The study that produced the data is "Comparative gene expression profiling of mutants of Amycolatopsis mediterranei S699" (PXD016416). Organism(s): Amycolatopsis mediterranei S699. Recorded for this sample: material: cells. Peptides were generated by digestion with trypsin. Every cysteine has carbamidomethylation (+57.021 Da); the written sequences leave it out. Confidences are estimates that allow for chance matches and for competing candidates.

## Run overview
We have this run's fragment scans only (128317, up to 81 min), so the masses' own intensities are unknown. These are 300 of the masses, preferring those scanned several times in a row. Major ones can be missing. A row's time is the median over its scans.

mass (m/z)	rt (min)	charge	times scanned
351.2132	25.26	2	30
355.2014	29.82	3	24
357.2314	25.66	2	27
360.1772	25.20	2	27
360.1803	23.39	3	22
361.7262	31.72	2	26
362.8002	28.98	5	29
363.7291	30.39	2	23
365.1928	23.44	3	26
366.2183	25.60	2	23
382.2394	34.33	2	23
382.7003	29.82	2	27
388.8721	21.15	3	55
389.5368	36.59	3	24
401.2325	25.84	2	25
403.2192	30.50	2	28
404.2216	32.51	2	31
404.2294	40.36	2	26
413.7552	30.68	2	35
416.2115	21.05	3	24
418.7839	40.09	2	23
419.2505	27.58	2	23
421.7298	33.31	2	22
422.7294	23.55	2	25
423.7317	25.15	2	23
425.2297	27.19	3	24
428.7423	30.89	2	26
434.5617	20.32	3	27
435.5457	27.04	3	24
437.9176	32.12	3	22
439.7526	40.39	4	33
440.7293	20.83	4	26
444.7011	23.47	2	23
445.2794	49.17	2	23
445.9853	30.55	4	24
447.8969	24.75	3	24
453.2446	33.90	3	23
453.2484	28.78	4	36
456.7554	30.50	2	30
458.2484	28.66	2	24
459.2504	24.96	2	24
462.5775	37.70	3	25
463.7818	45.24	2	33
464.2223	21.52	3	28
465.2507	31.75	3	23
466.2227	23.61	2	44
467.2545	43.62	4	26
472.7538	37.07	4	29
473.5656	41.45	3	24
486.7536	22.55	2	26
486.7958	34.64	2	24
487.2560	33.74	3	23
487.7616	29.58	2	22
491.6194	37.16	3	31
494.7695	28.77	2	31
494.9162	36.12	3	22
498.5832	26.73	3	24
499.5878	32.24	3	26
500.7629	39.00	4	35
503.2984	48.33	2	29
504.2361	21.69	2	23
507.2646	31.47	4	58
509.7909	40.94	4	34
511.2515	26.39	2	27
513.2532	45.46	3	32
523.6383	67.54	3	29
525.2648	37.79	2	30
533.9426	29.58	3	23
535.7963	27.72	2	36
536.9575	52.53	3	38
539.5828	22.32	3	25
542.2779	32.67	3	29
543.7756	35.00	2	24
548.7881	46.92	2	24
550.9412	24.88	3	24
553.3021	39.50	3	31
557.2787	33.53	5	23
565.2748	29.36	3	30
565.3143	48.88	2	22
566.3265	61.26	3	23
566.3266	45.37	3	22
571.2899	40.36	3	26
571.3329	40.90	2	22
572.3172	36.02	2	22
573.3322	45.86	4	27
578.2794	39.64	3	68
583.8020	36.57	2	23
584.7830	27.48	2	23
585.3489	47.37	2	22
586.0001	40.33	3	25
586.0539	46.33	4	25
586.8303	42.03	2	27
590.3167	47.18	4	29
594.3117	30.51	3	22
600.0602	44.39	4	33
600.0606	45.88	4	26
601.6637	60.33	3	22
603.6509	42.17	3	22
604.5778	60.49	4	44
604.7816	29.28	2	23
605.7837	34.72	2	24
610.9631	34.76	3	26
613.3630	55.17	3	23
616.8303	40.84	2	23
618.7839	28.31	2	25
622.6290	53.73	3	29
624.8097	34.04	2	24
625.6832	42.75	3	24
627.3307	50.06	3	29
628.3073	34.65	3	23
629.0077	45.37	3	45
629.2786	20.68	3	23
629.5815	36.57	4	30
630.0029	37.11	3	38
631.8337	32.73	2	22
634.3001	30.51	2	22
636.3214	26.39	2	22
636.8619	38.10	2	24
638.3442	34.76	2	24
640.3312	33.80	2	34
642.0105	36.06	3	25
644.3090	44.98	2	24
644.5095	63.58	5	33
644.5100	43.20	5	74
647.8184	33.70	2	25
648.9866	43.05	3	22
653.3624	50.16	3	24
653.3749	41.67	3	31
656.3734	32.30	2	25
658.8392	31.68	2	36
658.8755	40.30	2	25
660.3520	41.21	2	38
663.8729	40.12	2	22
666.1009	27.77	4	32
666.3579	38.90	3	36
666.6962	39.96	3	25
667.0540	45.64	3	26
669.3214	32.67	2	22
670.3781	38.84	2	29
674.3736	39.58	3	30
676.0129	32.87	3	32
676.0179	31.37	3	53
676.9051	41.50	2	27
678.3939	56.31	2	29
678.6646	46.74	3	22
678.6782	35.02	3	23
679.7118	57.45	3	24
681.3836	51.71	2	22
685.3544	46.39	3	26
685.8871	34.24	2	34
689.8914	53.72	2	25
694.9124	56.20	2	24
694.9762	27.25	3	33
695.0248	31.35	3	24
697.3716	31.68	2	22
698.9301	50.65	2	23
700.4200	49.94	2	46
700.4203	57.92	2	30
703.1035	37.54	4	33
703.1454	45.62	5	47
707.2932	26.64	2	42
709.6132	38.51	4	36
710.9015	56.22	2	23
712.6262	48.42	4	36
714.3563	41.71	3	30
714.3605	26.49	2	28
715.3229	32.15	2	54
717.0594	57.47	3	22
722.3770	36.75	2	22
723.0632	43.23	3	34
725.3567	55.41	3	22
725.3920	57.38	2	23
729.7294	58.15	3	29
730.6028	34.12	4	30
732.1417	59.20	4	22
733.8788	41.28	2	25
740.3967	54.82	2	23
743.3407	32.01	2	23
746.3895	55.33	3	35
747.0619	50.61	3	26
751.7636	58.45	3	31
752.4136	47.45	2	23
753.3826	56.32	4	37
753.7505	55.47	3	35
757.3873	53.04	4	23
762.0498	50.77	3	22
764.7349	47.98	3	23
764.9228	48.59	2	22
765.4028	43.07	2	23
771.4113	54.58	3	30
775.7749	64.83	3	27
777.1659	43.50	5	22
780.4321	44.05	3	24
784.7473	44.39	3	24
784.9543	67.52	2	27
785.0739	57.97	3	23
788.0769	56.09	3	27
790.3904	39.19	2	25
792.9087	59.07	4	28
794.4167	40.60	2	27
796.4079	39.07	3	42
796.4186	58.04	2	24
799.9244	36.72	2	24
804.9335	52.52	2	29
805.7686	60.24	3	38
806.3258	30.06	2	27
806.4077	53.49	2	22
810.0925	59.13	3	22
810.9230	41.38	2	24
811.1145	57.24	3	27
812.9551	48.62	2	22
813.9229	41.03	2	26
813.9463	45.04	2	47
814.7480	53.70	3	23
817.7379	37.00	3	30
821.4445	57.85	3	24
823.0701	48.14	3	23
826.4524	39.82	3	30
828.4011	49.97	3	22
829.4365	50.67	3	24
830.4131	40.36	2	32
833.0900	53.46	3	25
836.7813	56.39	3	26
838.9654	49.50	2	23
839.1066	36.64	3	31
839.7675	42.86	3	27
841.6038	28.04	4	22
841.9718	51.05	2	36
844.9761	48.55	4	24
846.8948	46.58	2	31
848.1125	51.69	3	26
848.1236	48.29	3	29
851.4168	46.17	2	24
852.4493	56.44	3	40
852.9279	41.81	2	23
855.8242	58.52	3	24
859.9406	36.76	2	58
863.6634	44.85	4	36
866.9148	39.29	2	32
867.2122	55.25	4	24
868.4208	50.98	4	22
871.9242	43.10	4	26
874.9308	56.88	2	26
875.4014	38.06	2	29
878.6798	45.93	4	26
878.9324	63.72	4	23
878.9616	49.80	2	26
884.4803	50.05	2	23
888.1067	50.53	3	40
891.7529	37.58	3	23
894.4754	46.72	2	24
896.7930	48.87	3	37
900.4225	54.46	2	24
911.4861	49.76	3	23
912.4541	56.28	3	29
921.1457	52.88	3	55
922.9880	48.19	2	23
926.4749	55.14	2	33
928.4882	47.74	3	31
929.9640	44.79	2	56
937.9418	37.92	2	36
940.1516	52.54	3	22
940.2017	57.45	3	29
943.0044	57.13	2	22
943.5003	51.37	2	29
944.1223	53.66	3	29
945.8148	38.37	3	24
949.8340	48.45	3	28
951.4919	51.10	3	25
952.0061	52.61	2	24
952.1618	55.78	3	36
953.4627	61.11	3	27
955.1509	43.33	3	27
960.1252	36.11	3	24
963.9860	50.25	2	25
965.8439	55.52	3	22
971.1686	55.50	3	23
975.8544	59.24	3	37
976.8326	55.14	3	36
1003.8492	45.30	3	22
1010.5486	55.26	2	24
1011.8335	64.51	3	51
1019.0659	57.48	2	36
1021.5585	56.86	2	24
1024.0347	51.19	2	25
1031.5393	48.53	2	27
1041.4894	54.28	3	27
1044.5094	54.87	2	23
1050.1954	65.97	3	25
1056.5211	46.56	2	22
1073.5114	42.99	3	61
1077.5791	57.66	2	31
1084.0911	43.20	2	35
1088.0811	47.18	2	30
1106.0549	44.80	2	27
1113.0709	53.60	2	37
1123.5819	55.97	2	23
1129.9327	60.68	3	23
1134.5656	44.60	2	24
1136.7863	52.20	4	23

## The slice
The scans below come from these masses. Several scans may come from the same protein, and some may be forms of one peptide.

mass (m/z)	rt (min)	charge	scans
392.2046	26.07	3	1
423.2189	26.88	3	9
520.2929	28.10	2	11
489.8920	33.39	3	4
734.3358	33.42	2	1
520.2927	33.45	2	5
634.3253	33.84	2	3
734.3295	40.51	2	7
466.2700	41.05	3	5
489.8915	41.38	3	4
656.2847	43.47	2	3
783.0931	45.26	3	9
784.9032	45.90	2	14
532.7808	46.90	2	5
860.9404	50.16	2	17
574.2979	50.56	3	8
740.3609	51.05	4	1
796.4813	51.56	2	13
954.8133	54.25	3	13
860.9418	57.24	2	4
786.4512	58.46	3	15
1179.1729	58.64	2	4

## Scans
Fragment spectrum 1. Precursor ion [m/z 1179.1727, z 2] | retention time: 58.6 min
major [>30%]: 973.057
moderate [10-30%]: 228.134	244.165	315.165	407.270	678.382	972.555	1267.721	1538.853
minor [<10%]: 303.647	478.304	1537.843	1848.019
Interpreted peaks:
ion	m/z
y2 +PK	244.165
y15	1537.843
y19²⁺	972.555
b3 +GVA	228.134
y15 M+1	1538.853
Putative peptide: GVAVSPPLVAAEPELDLLSAALPK (prob. 60%)

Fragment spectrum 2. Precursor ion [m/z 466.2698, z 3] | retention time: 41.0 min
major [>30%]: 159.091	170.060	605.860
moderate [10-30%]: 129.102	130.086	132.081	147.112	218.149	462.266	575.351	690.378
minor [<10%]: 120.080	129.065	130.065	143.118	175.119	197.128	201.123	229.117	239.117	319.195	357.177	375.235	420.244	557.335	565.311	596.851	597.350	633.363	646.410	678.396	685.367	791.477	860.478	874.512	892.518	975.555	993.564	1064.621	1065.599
Interpreted peaks:
ion	m/z
y1 +K	147.112
y2 +A	218.149
y3 +T	319.195
y4 +T	420.244
y6 +LI	646.410
y10²⁺	557.335
y11²⁺ +P	605.860
y1-H2O	129.102
y1-NH3	130.086
y2-NH3	201.123
y11-H2O²⁺	596.851
y11-NH3²⁺	597.350
internal PV	197.128
internal DL	229.117
internal PVRPD	565.311
internal PVRPDL	678.396
immonium W	159.091
Putative peptide: WPVRPDLITTAK (prob. 99%)

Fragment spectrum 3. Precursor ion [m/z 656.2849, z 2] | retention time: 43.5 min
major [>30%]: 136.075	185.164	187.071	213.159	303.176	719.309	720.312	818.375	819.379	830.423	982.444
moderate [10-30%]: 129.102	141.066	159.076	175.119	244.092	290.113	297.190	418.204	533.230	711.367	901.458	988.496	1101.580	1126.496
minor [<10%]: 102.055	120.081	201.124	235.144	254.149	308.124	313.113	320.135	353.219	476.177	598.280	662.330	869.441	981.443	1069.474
Interpreted peaks:
ion	m/z
y1 +R	175.119
y3 +AG	303.176
y4 +D	418.204
y5 +D	533.230
y6 +W	719.309
y7 +V	818.375
y8 +Y	981.443
b2 +GE	187.071
b3 +G	244.092
b4-H2O	313.113
b5-H2O	476.177
a2	159.076
internal GSY-H2O	290.113
internal GSY	308.124
immonium E	102.055
immonium Y	136.075
Putative peptide: GEGSYVWDDAGR (prob. 99%)

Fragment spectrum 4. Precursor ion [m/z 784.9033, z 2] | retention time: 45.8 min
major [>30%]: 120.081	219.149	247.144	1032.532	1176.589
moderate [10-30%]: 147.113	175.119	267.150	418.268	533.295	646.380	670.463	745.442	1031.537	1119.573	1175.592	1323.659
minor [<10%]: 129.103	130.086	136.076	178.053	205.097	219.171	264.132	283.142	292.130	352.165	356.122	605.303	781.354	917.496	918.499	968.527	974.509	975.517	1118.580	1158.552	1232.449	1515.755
Interpreted peaks:
ion	m/z
y1 +K	147.113
y4 +TAV	418.268
y5 +D	533.295
y6 +I	646.380
y7 +V	745.442
y9 +GD	917.496
y10 +G	974.509
y11 +G	1031.537
y12 +S	1118.580
y13 +G	1175.592
b2 +VF	247.144
y1-H2O	129.103
y1-NH3	130.086
y13-NH3	1158.552
a2	219.149
internal FG	205.097
internal FGS	292.130
internal FFG	352.165
immonium F	120.081
Putative peptide: VFFGSGGGDVIDTAVK (prob. 99%)

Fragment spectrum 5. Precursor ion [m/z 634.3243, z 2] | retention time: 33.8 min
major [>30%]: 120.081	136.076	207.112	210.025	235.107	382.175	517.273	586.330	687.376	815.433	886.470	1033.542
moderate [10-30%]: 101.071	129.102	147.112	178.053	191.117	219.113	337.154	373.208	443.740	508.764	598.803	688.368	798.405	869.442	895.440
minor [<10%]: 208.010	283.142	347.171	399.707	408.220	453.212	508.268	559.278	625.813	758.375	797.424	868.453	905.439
Interpreted peaks:
ion	m/z
y1 +K	147.112
y3 +PE	373.208
y5 +GR	586.330
y6 +T	687.376
y7 +Q	815.433
y7²⁺	408.220
y8 +A	886.470
y8²⁺	443.740
y9 +F	1033.542
y9²⁺	517.273
y10²⁺ +Y	598.803
b2 +AY	235.107
b3 +F	382.175
b4 +A	453.212
b8	895.440
y1-H2O	129.102
y7-H2O	797.424
y7-NH3	798.405
y7-NH3²⁺	399.707
y8-H2O	868.453
y8-NH3	869.442
y9-H2O²⁺	508.268
y9-NH3²⁺	508.764
a2	207.112
p-NH3²⁺	625.813
internal FA-CO	191.117
internal FA	219.113
internal FAQ	347.171
immonium Q	101.071
immonium F	120.081
immonium Y	136.076
Putative peptide: AYFAQTGRPEK (prob. 99%)

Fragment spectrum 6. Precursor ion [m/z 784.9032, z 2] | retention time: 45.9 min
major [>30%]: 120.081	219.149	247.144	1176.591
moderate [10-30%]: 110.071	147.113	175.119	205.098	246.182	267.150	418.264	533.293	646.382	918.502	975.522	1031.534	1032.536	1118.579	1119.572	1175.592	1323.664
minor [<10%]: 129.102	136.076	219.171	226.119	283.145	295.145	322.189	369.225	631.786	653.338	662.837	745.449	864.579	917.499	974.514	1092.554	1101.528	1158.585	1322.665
The same precursor as scan 4 and at about the same time. The peaks in common include that scan's y5, y6, y7, y9, y10, y11, y12 and y13.
Interpreted peaks:
ion	m/z
y1 +K	147.113
y2 +V	246.182
y4 +TA	418.264
y5 +D	533.293
y6 +I	646.382
y7 +V	745.449
y9 +GD	917.499
y10 +G	974.514
y11 +G	1031.534
y12 +S	1118.579
y13 +G	1175.592
y14 +F	1322.665
b2 +VF	247.144
y1-H2O	129.102
y12-NH3	1101.528
y13-NH3	1158.585
a2	219.149
internal FG	205.098
internal FF-CO	267.150
internal FF	295.145
immonium F	120.081
y9 M+1	918.502
y11 M+1	1032.536
Putative peptide: VFFGSGGGDVIDTAVK (prob. 99%)

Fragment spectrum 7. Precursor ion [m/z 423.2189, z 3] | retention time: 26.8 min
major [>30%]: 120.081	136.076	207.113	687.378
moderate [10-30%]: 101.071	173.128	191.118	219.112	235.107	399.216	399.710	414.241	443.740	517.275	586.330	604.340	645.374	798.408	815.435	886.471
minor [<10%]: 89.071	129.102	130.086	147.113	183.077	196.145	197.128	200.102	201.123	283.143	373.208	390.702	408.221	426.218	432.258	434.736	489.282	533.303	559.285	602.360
Same neutral mass as scan 5, at another charge, but 7 min earlier. Shared peaks include that scan's y3, y5, y6, y7, y7²⁺, y8, y8²⁺ and y9²⁺.
Interpreted peaks:
ion	m/z
y1 +K	147.113
y3 +PE	373.208
y5 +GR	586.330
y6 +T	687.378
y7 +Q	815.435
y7²⁺	408.221
y8 +A	886.471
y8²⁺	443.740
y9²⁺ +F	517.275
b2 +AY	235.107
y1-H2O	129.102
y1-NH3	130.086
y7-NH3	798.408
y7-H2O²⁺	399.216
y7-NH3²⁺	399.710
y8-H2O²⁺	434.736
a2	207.113
internal FA-CO	191.118
internal AQ	200.102
internal FA	219.112
immonium Q	101.071
immonium F	120.081
immonium Y	136.076
Putative peptide: AYFAQTGRPEK (prob. 99%)

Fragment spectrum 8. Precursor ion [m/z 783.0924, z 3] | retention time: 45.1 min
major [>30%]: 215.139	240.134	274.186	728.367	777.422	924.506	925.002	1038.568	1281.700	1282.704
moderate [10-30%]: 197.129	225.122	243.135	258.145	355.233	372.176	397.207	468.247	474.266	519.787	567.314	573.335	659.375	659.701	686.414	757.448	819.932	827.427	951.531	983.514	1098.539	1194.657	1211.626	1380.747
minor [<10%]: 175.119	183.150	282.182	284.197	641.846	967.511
Interpreted peaks:
ion	m/z
y1 +R	175.119
y2 +V	274.186
y4 +AE	474.266
y5 +V	573.335
y6 +L	686.414
y7 +A	757.448
y9 +GH	951.531
y10 +S	1038.568
y10²⁺	519.787
y12 +GV	1194.657
y13 +S	1281.700
y14 +V	1380.747
y19²⁺	924.506
b2 +EL	243.135
b3 +E	372.176
b9	967.511
b2-H2O	225.122
a2	215.139
p-NH3³⁺	777.422
internal EK-H2O	240.134
internal EK	258.145
internal PLA	282.182
internal ALV	284.197
internal ALVA	355.233
internal PLAD	397.207
internal PLADA	468.247
internal PLADAV	567.314
y13 M+1	1282.704
Putative peptide: ELEKPLADAVSGVSGHALVAEVR (prob. 99%)

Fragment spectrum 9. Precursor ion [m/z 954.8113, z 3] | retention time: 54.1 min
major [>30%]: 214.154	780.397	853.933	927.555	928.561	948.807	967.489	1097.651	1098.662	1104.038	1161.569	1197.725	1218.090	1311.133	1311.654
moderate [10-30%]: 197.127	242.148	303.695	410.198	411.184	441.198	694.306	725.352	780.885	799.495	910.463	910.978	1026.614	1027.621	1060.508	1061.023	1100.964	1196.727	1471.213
Interpreted peaks:
ion	m/z
y14²⁺	780.397
y15²⁺ +F	853.933
y16²⁺ +L	910.463
y17²⁺ +N	967.489
y18²⁺ +W	1060.508
y19²⁺ +S	1104.038
y20²⁺ +D	1161.569
y21²⁺ +L	1218.090
y23²⁺ +GE	1311.133
b2 +QL	242.148
b4-H2O	410.198
b4-NH3	411.184
b7-H2O	725.352
a2	214.154
p-H2O³⁺	948.807
Putative peptide: QLGELDSWNLFGYNANRPAIELADR (prob. 90%)

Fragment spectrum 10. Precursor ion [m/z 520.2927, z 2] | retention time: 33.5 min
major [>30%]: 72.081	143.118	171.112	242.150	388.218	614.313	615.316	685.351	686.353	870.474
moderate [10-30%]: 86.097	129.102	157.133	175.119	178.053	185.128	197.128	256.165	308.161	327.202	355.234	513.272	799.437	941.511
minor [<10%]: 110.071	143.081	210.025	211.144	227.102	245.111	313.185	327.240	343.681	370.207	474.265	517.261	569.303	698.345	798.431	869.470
Interpreted peaks:
ion	m/z
y4	388.218
y5 +E	517.261
y6 +P	614.313
y7 +A	685.351
y8 +L	798.431
y9 +A	869.470
b2 +VA	171.112
b3 +A	242.150
b4 +L	355.234
y1-H2O	129.102
y4-H2O	370.207
a2	143.118
a4	327.240
internal AA	143.081
internal AL-CO	157.133
internal AL	185.128
internal PE	227.102
internal AAL	256.165
internal AALA	327.202
immonium V	72.081
immonium L/I	86.097
Putative peptide: VAALAPEPGSK (prob. 99%)

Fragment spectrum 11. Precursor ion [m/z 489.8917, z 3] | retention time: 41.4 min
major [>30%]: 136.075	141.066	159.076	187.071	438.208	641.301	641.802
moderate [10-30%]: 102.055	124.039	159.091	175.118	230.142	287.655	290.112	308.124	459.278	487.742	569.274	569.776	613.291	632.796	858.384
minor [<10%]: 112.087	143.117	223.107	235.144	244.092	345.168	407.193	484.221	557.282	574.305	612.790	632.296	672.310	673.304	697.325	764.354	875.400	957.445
Compared with scan 3, this peptide measures about 156.10 Da heavier. Recurring here: that scan's b2, b3 and y1. Moved by the same mass: scan 3's y3 to 459.278 (y4 here), y4 to 574.305 (y5 here).
Interpreted peaks:
ion	m/z
y1 +R	175.118
y4 +AGR	459.278
y4²⁺	230.142
y5 +D	574.305
y5²⁺	287.655
y6²⁺ +D	345.168
y7²⁺ +W	438.208
y8²⁺ +V	487.742
y9²⁺ +Y	569.274
y10²⁺ +S	612.790
y11²⁺ +G	641.301
b2 +GE	187.071
b3 +G	244.092
y5-NH3	557.282
y6-NH3	672.310
y7-NH3	858.384
y8-NH3	957.445
y11-H2O²⁺	632.296
a2	159.076
internal GSY-H2O	290.112
internal GSY	308.124
internal GSYV	407.193
immonium E	102.055
immonium R-NH3	112.087
immonium Y	136.075
immonium W	159.091
Putative peptide: GEGSYVWDDAGRR (prob. 99%)

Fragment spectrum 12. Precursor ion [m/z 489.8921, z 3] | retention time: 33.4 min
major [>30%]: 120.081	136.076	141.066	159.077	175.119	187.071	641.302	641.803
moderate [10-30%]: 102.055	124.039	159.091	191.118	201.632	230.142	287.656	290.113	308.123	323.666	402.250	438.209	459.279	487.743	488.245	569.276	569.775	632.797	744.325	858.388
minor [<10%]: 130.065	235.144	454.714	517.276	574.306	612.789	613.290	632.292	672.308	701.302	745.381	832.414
The same precursor as scan 11, but 8 min earlier. The peaks in common include scan 11's y4²⁺, y5, y5²⁺, y7²⁺, y8²⁺, y9²⁺, y10²⁺ and y11²⁺.
Interpreted peaks:
ion	m/z
y1 +R	175.119
y4 +AGR	459.279
y4²⁺	230.142
y5 +D	574.306
y5²⁺	287.656
y7²⁺ +WD	438.209
y8²⁺ +V	487.743
y9²⁺ +Y	569.276
y10²⁺ +S	612.789
y11²⁺ +G	641.302
b2 +GE	187.071
y6-NH3	672.308
y7-NH3	858.388
y11-H2O²⁺	632.292
a2	159.077
internal GSY-H2O	290.113
internal GSY	308.123
immonium E	102.055
immonium Y	136.076
immonium W	159.091
y8²⁺ M+1	488.245
y9²⁺ M+1	569.775
y10²⁺ M+1	613.290
y11-H2O²⁺ M+1	632.797
Putative peptide: GEGSYVWDDAGRR (prob. 99%)

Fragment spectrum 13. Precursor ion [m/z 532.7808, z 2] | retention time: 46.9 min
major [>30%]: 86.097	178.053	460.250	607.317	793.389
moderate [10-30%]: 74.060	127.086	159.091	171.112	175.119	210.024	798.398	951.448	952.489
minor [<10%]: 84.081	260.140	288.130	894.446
Interpreted peaks:
ion	m/z
y1 +R	175.119
y4 +GID	460.250
y5 +F	607.317
y6 +W	793.389
y7 +T	894.446
b2 +LG	171.112
immonium T	74.060
immonium L/I	86.097
immonium W	159.091
Putative peptide: LGTWFGIDR (prob. 99%)

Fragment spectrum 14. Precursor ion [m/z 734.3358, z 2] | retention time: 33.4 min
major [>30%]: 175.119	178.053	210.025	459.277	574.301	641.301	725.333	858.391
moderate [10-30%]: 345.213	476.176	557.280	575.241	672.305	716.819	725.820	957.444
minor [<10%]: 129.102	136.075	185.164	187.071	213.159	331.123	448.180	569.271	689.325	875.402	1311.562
Same neutral mass as scan 12, in a different charge state and at about the same time. Shared peaks include that scan's b2, y1, y4, y5, y9²⁺ and y11²⁺.
Interpreted peaks:
ion	m/z
y1 +R	175.119
y4 +AGR	459.277
y5 +D	574.301
y6 +D	689.325
y7 +W	875.402
y9²⁺ +YV	569.271
y11²⁺ +GS	641.301
b2 +GE	187.071
b4 +GS	331.123
y5-NH3	557.280
y6-NH3	672.305
y7-NH3	858.391
y8-NH3	957.444
b5-H2O	476.176
b6-H2O	575.241
p-H2O²⁺	725.333
p-NH3²⁺	725.820
immonium Y	136.075
Putative peptide: GEGSYVWDDAGRR (prob. 99%)

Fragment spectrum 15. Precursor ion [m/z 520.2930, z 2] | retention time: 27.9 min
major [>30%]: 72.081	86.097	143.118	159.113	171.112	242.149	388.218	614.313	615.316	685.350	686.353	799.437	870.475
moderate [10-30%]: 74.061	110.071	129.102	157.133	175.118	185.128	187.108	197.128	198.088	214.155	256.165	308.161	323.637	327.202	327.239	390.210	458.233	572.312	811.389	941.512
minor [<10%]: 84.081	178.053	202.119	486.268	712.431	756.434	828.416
The same precursor as scan 10, but 6 min earlier. Recurring here: scan 10's b2, b3, y4, y6 and y7.
Interpreted peaks:
ion	m/z
y4	388.218
y6 +PE	614.313
y7 +A	685.350
b2 +VA	171.112
b3 +A	242.149
y1-H2O	129.102
a2	143.118
a3	214.155
internal AL-CO	157.133
internal AL	185.128
internal AAL	256.165
internal AALA	327.202
immonium V	72.081
immonium K-NH3	84.081
immonium L/I	86.097
Putative peptide: VAALAPEPGSK (prob. 99%)

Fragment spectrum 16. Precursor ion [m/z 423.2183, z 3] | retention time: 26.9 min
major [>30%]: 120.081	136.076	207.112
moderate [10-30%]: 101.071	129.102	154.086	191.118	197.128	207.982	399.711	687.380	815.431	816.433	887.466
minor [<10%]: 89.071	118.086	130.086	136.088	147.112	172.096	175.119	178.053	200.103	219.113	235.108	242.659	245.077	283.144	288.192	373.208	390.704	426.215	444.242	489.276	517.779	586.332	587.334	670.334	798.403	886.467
Same neutral mass as scan 5, at another charge, but 7 min earlier. The peaks in common include that scan's b2, y1, y3, y5, y6, y7 and y8.
Interpreted peaks:
ion	m/z
y1 +K	147.112
y3 +PE	373.208
y5 +GR	586.332
y6 +T	687.380
y7 +Q	815.431
y8 +A	886.467
b2 +AY	235.108
y1-H2O	129.102
y1-NH3	130.086
y7-NH3	798.403
y7-NH3²⁺	399.711
a2	207.112
internal FA-CO	191.118
internal AQ	200.103
internal FA	219.113
immonium Q	101.071
immonium F	120.081
immonium Y	136.076
Putative peptide: AYFAQTGRPEK (prob. 99%)

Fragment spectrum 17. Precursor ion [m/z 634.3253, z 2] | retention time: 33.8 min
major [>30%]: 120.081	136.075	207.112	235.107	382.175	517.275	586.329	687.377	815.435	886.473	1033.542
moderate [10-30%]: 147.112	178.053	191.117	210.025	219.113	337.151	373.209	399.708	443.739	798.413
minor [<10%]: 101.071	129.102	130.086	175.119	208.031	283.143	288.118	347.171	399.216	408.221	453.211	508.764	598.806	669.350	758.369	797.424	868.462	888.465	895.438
The same neutral mass as scan 7, at another charge, but 7 min later. Recurring here: scan 7's y3, y5, y6, y7, y7²⁺, y8, y8²⁺ and y9²⁺.
Interpreted peaks:
ion	m/z
y1 +K	147.112
y3 +PE	373.209
y5 +GR	586.329
y6 +T	687.377
y7 +Q	815.435
y7²⁺	408.221
y8 +A	886.473
y8²⁺	443.739
y9 +F	1033.542
y9²⁺	517.275
y10²⁺ +Y	598.806
b2 +AY	235.107
b3 +F	382.175
b4 +A	453.211
b8	895.438
y1-H2O	129.102
y1-NH3	130.086
y7-H2O	797.424
y7-NH3	798.413
y7-H2O²⁺	399.216
y7-NH3²⁺	399.708
y8-H2O	868.462
y9-NH3²⁺	508.764
a2	207.112
internal FA-CO	191.117
internal FA	219.113
internal FAQ	347.171
immonium Q	101.071
immonium F	120.081
immonium Y	136.075
Putative peptide: AYFAQTGRPEK (prob. 99%)

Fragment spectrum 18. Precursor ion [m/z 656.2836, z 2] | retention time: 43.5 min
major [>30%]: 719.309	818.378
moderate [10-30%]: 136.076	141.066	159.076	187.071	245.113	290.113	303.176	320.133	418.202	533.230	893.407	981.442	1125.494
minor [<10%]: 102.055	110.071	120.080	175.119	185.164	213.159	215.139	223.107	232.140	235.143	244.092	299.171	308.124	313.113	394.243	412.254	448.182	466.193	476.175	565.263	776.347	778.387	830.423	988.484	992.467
Same precursor as scan 3 and at about the same time. The peaks in common include that scan's b3, y1, y3, y4, y5, y6, y7 and y8.
Interpreted peaks:
ion	m/z
y1 +R	175.119
y2 +G	232.140
y3 +A	303.176
y4 +D	418.202
y5 +D	533.230
y6 +W	719.309
y7 +V	818.378
y8 +Y	981.442
y10 +GS	1125.494
b2 +GE	187.071
b3 +G	244.092
b4-H2O	313.113
b5-H2O	476.175
a2	159.076
internal GSY-H2O	290.113
internal GSY	308.124
immonium E	102.055
immonium Y	136.076
Putative peptide: GEGSYVWDDAGR (prob. 99%)

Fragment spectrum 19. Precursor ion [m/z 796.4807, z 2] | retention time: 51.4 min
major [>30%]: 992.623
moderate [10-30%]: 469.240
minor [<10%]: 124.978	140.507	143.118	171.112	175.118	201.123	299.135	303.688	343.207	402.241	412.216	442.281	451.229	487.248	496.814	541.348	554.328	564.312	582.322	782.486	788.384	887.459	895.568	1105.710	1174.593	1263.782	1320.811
Interpreted peaks:
ion	m/z
y1 +R	175.118
y3 +AP	343.207
y4 +V	442.281
y5 +V	541.348
y8 +GAL	782.486
y9 +L	895.568
y10 +P	992.623
y10²⁺	496.814
y11 +I	1105.710
y13 +GT	1263.782
b2 +GI	171.112
b6	487.248
b15	1320.811
b6-H2O	469.240
b7-H2O	582.322
a2	143.118
Putative peptide: GITGGTIPLGALVVAPR (prob. 99%)

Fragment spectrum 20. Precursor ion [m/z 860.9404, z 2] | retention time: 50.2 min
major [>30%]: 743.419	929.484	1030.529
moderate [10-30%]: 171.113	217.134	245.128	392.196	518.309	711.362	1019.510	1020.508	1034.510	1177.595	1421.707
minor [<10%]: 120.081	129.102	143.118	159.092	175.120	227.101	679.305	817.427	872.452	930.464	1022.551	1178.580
Interpreted peaks:
ion	m/z
y1 +R	175.120
y4 +PVF	518.309
y7 +PGA	743.419
y8 +E	872.452
y9 +G	929.484
y10 +T	1030.529
y11 +F	1177.595
y13 +PF	1421.707
y13²⁺	711.362
b2 +VA	171.113
a2	143.118
internal PF-CO	217.134
internal EP	227.101
internal PF	245.128
internal PFF	392.196
internal PFFTGE	679.305
immonium F	120.081
Putative peptide: VAEPFFTGEPGAPVFR (prob. 99%)

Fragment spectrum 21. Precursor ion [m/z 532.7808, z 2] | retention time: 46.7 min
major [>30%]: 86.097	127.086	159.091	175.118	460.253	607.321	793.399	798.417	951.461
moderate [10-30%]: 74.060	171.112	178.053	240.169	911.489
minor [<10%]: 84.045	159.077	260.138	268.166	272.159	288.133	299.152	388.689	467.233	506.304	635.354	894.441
Same precursor as scan 13 and at about the same time. Shared peaks include scan 13's b2, y1, y4, y5, y6 and y7.
Interpreted peaks:
ion	m/z
y1 +R	175.118
y4 +GID	460.253
y5 +F	607.321
y6 +W	793.399
y7 +T	894.441
y8 +G	951.461
b2 +LG	171.112
b3 +T	272.159
y6-NH3²⁺	388.689
y8-H2O²⁺	467.233
internal GT	159.077
internal TW-CO	260.138
internal TW	288.133
immonium T	74.060
immonium L/I	86.097
immonium W	159.091
Putative peptide: LGTWFGIDR (prob. 99%)

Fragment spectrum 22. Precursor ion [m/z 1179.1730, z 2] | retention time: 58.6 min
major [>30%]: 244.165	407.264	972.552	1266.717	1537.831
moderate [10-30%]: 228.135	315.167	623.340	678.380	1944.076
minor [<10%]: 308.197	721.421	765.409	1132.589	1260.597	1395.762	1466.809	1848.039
Interpreted peaks:
ion	m/z
y2 +PK	244.165
y12	1266.717
y13 +E	1395.762
y14 +A	1466.809
y15 +A	1537.831
y19	1944.076
y19²⁺	972.552
b3 +GVA	228.135
b8	721.421
internal PPL	308.197
internal PPLV	407.264
Putative peptide: GVAVSPPLVAAEPELDLLSAALPK (prob. 90%)

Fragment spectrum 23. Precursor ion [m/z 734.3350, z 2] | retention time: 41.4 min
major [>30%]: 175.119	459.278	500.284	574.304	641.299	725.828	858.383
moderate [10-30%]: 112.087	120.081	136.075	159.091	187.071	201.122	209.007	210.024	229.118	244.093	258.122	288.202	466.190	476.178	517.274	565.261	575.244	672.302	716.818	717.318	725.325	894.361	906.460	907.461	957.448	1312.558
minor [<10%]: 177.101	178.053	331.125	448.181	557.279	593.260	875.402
The same neutral mass as scan 12, at another charge, but 8 min later. Shared peaks include that scan's b2, y1, y4, y5 and y11²⁺.
Interpreted peaks:
ion	m/z
y1 +R	175.119
y4 +AGR	459.278
y5 +D	574.304
y7 +WD	875.402
y11²⁺	641.299
b2 +GE	187.071
b3 +G	244.093
b4 +S	331.125
b6 +YV	593.260
b8 +WD	894.361
y5-NH3	557.279
y6-NH3	672.302
y7-NH3	858.383
y8-NH3	957.448
b5-H2O	476.178
b6-H2O	575.244
a6	565.261
p-H2O²⁺	725.325
immonium R-NH3	112.087
immonium Y	136.075
immonium W	159.091
p-H2O²⁺ M+1	725.828
Putative peptide: GEGSYVWDDAGRR (prob. 99%)

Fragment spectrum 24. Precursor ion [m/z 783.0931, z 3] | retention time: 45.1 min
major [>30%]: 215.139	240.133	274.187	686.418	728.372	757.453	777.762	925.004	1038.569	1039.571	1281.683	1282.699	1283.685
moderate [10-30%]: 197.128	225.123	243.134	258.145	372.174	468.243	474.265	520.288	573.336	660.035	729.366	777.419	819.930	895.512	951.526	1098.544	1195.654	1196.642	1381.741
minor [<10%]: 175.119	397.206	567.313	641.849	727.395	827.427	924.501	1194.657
Same precursor as scan 8 and at about the same time. The peaks in common include scan 8's y5, y6, y7, y9, y10, y12, y13 and y19²⁺.
Interpreted peaks:
ion	m/z
y1 +R	175.119
y2 +V	274.187
y4 +AE	474.265
y5 +V	573.336
y6 +L	686.418
y7 +A	757.453
y9 +GH	951.526
y10 +S	1038.569
y12 +GV	1194.657
y13 +S	1281.683
y19²⁺	924.501
b2 +EL	243.134
b3 +E	372.174
b2-H2O	225.123
a2	215.139
p-NH3³⁺	777.419
internal AVS-H2O	240.133
internal AVS	258.145
internal PLAD	397.206
internal PLADA	468.243
internal PLADAV	567.313
y10 M+1	1039.571
Putative peptide: ELEKPLADAVSGVSGHALVAEVR (prob. 99%)

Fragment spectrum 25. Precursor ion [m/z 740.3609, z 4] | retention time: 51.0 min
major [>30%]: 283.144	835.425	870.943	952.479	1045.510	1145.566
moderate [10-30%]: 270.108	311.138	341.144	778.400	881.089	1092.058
Interpreted peaks:
ion	m/z
y14²⁺	778.400
y15²⁺ +N	835.425
y16²⁺ +A	870.943
y17²⁺ +Y	952.479
y18²⁺ +W	1045.510
y20²⁺ +SL	1145.566
b2 +YF	311.138
a2	283.144
Putative peptide: YFDATASLWYANFGHGRPEITEAVSR (prob. 90%)

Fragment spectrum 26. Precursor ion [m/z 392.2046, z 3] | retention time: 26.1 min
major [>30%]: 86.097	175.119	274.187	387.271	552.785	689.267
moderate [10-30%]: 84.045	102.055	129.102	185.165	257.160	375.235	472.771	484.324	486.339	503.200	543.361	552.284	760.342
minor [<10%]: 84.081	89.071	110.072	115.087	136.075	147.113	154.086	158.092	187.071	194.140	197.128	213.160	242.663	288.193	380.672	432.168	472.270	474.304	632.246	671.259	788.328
Interpreted peaks:
ion	m/z
y1 +R	175.119
y2 +V	274.187
y3 +I	387.271
y3²⁺	194.140
y4 +V	486.339
y5 +G	543.361
y8²⁺ +RDE	472.270
y9²⁺ +C	552.284
b4	503.200
b5 +E	632.246
b6 +G	689.267
b7 +V	788.328
y1-NH3	158.092
y2-NH3	257.160
b6-H2O	671.259
a7	760.342
internal VI-CO	185.165
internal EG	187.071
internal VI	213.160
internal CRD	432.168
immonium E-H2O	84.045
immonium L/I	86.097
immonium E	102.055
Putative peptide: ACRDEGVIVR (prob. 99%)

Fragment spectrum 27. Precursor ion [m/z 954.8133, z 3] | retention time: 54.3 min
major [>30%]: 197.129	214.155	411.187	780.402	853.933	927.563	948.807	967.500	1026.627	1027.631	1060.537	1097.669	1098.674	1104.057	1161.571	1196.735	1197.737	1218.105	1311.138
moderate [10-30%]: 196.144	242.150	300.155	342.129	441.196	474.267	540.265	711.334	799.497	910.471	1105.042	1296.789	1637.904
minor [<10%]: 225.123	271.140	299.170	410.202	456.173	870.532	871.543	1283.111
The same precursor as scan 9 and at about the same time. The peaks in common include scan 9's y14²⁺, y15²⁺, y16²⁺, y17²⁺, y19²⁺, y20²⁺, y21²⁺ and y23²⁺.
Interpreted peaks:
ion	m/z
y4	474.267
y14²⁺	780.402
y15²⁺ +F	853.933
y16²⁺ +L	910.471
y17²⁺ +N	967.500
y18²⁺ +W	1060.537
y19²⁺ +S	1104.057
y20²⁺ +D	1161.571
y21²⁺ +L	1218.105
y23²⁺ +GE	1311.138
b2 +QL	242.150
b3 +G	299.170
b2-NH3	225.123
b4-H2O	410.202
b4-NH3	411.187
a2	214.155
p-H2O³⁺	948.807
internal LGE	300.155
Putative peptide: QLGELDSWNLFGYNANRPAIELADR (prob. 90%)

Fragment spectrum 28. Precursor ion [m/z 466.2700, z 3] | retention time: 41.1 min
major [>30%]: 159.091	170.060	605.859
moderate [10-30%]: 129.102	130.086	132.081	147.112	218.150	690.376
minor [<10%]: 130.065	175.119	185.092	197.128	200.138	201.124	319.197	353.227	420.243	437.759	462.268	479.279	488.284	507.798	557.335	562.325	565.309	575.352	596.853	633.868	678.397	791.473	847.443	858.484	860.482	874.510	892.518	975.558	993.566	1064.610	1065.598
Same precursor as scan 2 and at about the same time. Recurring here: scan 2's y1, y2, y3, y4, y10²⁺ and y11²⁺.
Interpreted peaks:
ion	m/z
y1 +K	147.112
y2 +A	218.150
y3 +T	319.197
y4 +T	420.243
y8	858.484
y9²⁺ +R	507.798
y10²⁺ +V	557.335
y11²⁺ +P	605.859
y1-H2O	129.102
y1-NH3	130.086
y2-H2O	200.138
y2-NH3	201.124
y11-H2O²⁺	596.853
b7-NH3	847.443
internal PV	197.128
internal PVR	353.227
internal PVRPD	565.309
immonium W	159.091
Putative peptide: WPVRPDLITTAK (prob. 99%)

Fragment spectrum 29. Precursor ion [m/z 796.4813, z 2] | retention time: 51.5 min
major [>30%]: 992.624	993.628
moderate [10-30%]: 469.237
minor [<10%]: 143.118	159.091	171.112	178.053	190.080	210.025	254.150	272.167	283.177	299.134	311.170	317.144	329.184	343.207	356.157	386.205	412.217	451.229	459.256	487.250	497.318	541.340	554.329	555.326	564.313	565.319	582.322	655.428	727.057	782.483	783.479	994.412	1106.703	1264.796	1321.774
Same precursor as scan 19 and at about the same time. The peaks in common include scan 19's b2, b6, y3, y5, y8 and y10.
Interpreted peaks:
ion	m/z
y2 +PR	272.167
y3 +A	343.207
y5 +VV	541.340
y8 +GAL	782.483
y10 +PL	992.624
b2 +GI	171.112
b4 +TG	329.184
b5 +G	386.205
b6 +T	487.250
b3-H2O	254.150
b4-H2O	311.170
b6-H2O	469.237
b7-H2O	582.322
a2	143.118
a6	459.256
internal TGGT	317.144
Putative peptide: GITGGTIPLGALVVAPR (prob. 99%)

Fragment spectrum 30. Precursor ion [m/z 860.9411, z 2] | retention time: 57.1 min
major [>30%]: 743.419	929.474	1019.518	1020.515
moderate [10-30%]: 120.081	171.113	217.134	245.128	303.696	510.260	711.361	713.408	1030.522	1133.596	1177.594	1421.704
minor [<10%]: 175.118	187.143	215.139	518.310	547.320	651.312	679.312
The same precursor as scan 20, but 7 min later. Shared peaks include scan 20's y1, y4, y7, y9, y10, y11, y13 and y13²⁺.
Interpreted peaks:
ion	m/z
y1 +R	175.118
y4 +PVF	518.310
y7 +PGA	743.419
y9 +GE	929.474
y10 +T	1030.522
y11 +F	1177.594
y13 +PF	1421.704
y13²⁺	711.361
b2 +VA	171.113
internal PF-CO	217.134
internal PF	245.128
immonium F	120.081
Putative peptide: VAEPFFTGEPGAPVFR (prob. 99%)

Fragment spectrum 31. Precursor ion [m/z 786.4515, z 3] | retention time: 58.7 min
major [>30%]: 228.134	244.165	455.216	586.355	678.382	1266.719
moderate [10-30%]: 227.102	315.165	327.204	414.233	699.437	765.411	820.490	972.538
Same neutral mass as scan 22, at another charge and at about the same time. Recurring here: scan 22's b3, y2 and y12.
Interpreted peaks:
ion	m/z
y2 +PK	244.165
y6	586.355
y7 +L	699.437
y12	1266.719
b3 +GVA	228.134
b4 +V	327.204
b5 +S	414.233
b9	820.490
internal EP	227.102
internal PELD	455.216
Putative peptide: GVAVSPPLVAAEPELDLLSAALPK (prob. 90%)

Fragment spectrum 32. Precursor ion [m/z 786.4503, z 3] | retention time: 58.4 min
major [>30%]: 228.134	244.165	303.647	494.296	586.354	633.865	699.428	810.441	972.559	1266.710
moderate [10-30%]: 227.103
The same neutral mass as scan 22, in a different charge state and at about the same time. Recurring here: scan 22's b3, y2, y12 and y19²⁺.
Interpreted peaks:
ion	m/z
y2 +PK	244.165
y6	586.354
y7 +L	699.428
y12	1266.710
y12²⁺	633.865
y19²⁺	972.559
b3 +GVA	228.134
y16-NH3²⁺	810.441
internal EP	227.103
Putative peptide: GVAVSPPLVAAEPELDLLSAALPK (prob. 90%)

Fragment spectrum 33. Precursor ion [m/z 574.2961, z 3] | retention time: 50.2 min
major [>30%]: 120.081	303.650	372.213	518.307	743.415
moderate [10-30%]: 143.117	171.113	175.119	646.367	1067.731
Same neutral mass as scan 20, in a different charge state and at about the same time. Recurring here: that scan's b2, y1, y4 and y7.
Interpreted peaks:
ion	m/z
y1 +R	175.119
y4 +PVF	518.307
y6 +GA	646.367
y7 +P	743.415
y7²⁺	372.213
b2 +VA	171.113
a2	143.117
immonium F	120.081
Putative peptide: VAEPFFTGEPGAPVFR (prob. 90%)

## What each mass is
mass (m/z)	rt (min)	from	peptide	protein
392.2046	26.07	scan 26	ACRDEGVIVR	Adenosylmethionine-8-amino-7-oxononanoate transaminase (A0A9R0UCZ0)
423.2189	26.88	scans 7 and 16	AYFAQTGRPEK	Adenosylmethionine-8-amino-7-oxononanoate transaminase (A0A9R0UCZ0)
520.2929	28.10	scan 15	VAALAPEPGSK	Adenosylmethionine-8-amino-7-oxononanoate transaminase (A0A9R0UCZ0)
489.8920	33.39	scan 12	GEGSYVWDDAGRR	Adenosylmethionine-8-amino-7-oxononanoate transaminase (A0A9R0UCZ0)
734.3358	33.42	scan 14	GEGSYVWDDAGRR	Adenosylmethionine-8-amino-7-oxononanoate transaminase (A0A9R0UCZ0)
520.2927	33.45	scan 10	VAALAPEPGSK	Adenosylmethionine-8-amino-7-oxononanoate transaminase (A0A9R0UCZ0)
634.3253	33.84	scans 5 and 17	AYFAQTGRPEK	Adenosylmethionine-8-amino-7-oxononanoate transaminase (A0A9R0UCZ0)
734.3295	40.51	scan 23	GEGSYVWDDAGRR	Adenosylmethionine-8-amino-7-oxononanoate transaminase (A0A9R0UCZ0)
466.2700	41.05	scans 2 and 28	WPVRPDLITTAK	Adenosylmethionine-8-amino-7-oxononanoate transaminase (A0A9R0UCZ0)
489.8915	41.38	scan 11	GEGSYVWDDAGRR	Adenosylmethionine-8-amino-7-oxononanoate transaminase (A0A9R0UCZ0)
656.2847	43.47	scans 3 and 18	GEGSYVWDDAGR	Adenosylmethionine-8-amino-7-oxononanoate transaminase (A0A9R0UCZ0)
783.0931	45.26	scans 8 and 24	ELEKPLADAVSGVSGHALVAEVR	Adenosylmethionine-8-amino-7-oxononanoate transaminase (A0A9R0UCZ0)
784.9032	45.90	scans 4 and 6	VFFGSGGGDVIDTAVK	Adenosylmethionine-8-amino-7-oxononanoate transaminase (A0A9R0UCZ0)
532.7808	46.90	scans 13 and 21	LGTWFGIDR	Adenosylmethionine-8-amino-7-oxononanoate transaminase (A0A9R0UCZ0)
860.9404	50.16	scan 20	VAEPFFTGEPGAPVFR	Adenosylmethionine-8-amino-7-oxononanoate transaminase (A0A9R0UCZ0)
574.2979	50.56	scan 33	VAEPFFTGEPGAPVFR	Adenosylmethionine-8-amino-7-oxononanoate transaminase (A0A9R0UCZ0)
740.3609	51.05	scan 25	YFDATASLWYANFGHGRPEITEAVSR	Adenosylmethionine-8-amino-7-oxononanoate transaminase (A0A9R0UCZ0)
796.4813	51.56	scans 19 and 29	GITGGTIPLGALVVAPR	Adenosylmethionine-8-amino-7-oxononanoate transaminase (A0A9R0UCZ0)
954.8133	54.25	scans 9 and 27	QLGELDSWNLFGYNANRPAIELADR	Adenosylmethionine-8-amino-7-oxononanoate transaminase (A0A9R0UCZ0)
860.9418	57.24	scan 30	VAEPFFTGEPGAPVFR	Adenosylmethionine-8-amino-7-oxononanoate transaminase (A0A9R0UCZ0)
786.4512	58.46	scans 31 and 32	GVAVSPPLVAAEPELDLLSAALPK	Adenosylmethionine-8-amino-7-oxononanoate transaminase (A0A9R0UCZ0)
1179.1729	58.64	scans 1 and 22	GVAVSPPLVAAEPELDLLSAALPK	Adenosylmethionine-8-amino-7-oxononanoate transaminase (A0A9R0UCZ0)

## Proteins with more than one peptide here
- Scans 2, 3, 4, 5, 6, 7, 8, 9, 10, 11, 12, 13, 14, 15, 16, 17, 18, 19, 20, 21, 22, 23, 24, 25, 26, 27, 28, 29, 30, 31, 32 and 33: 14 peptides of Adenosylmethionine-8-amino-7-oxononanoate transaminase (RAM_40360, A0A9R0UCZ0). These scans cover residues 27-117, 121-131, 239-292, 325-347, 376-385 and 390-413 of its 422 residues. Scan 1 may belong here too.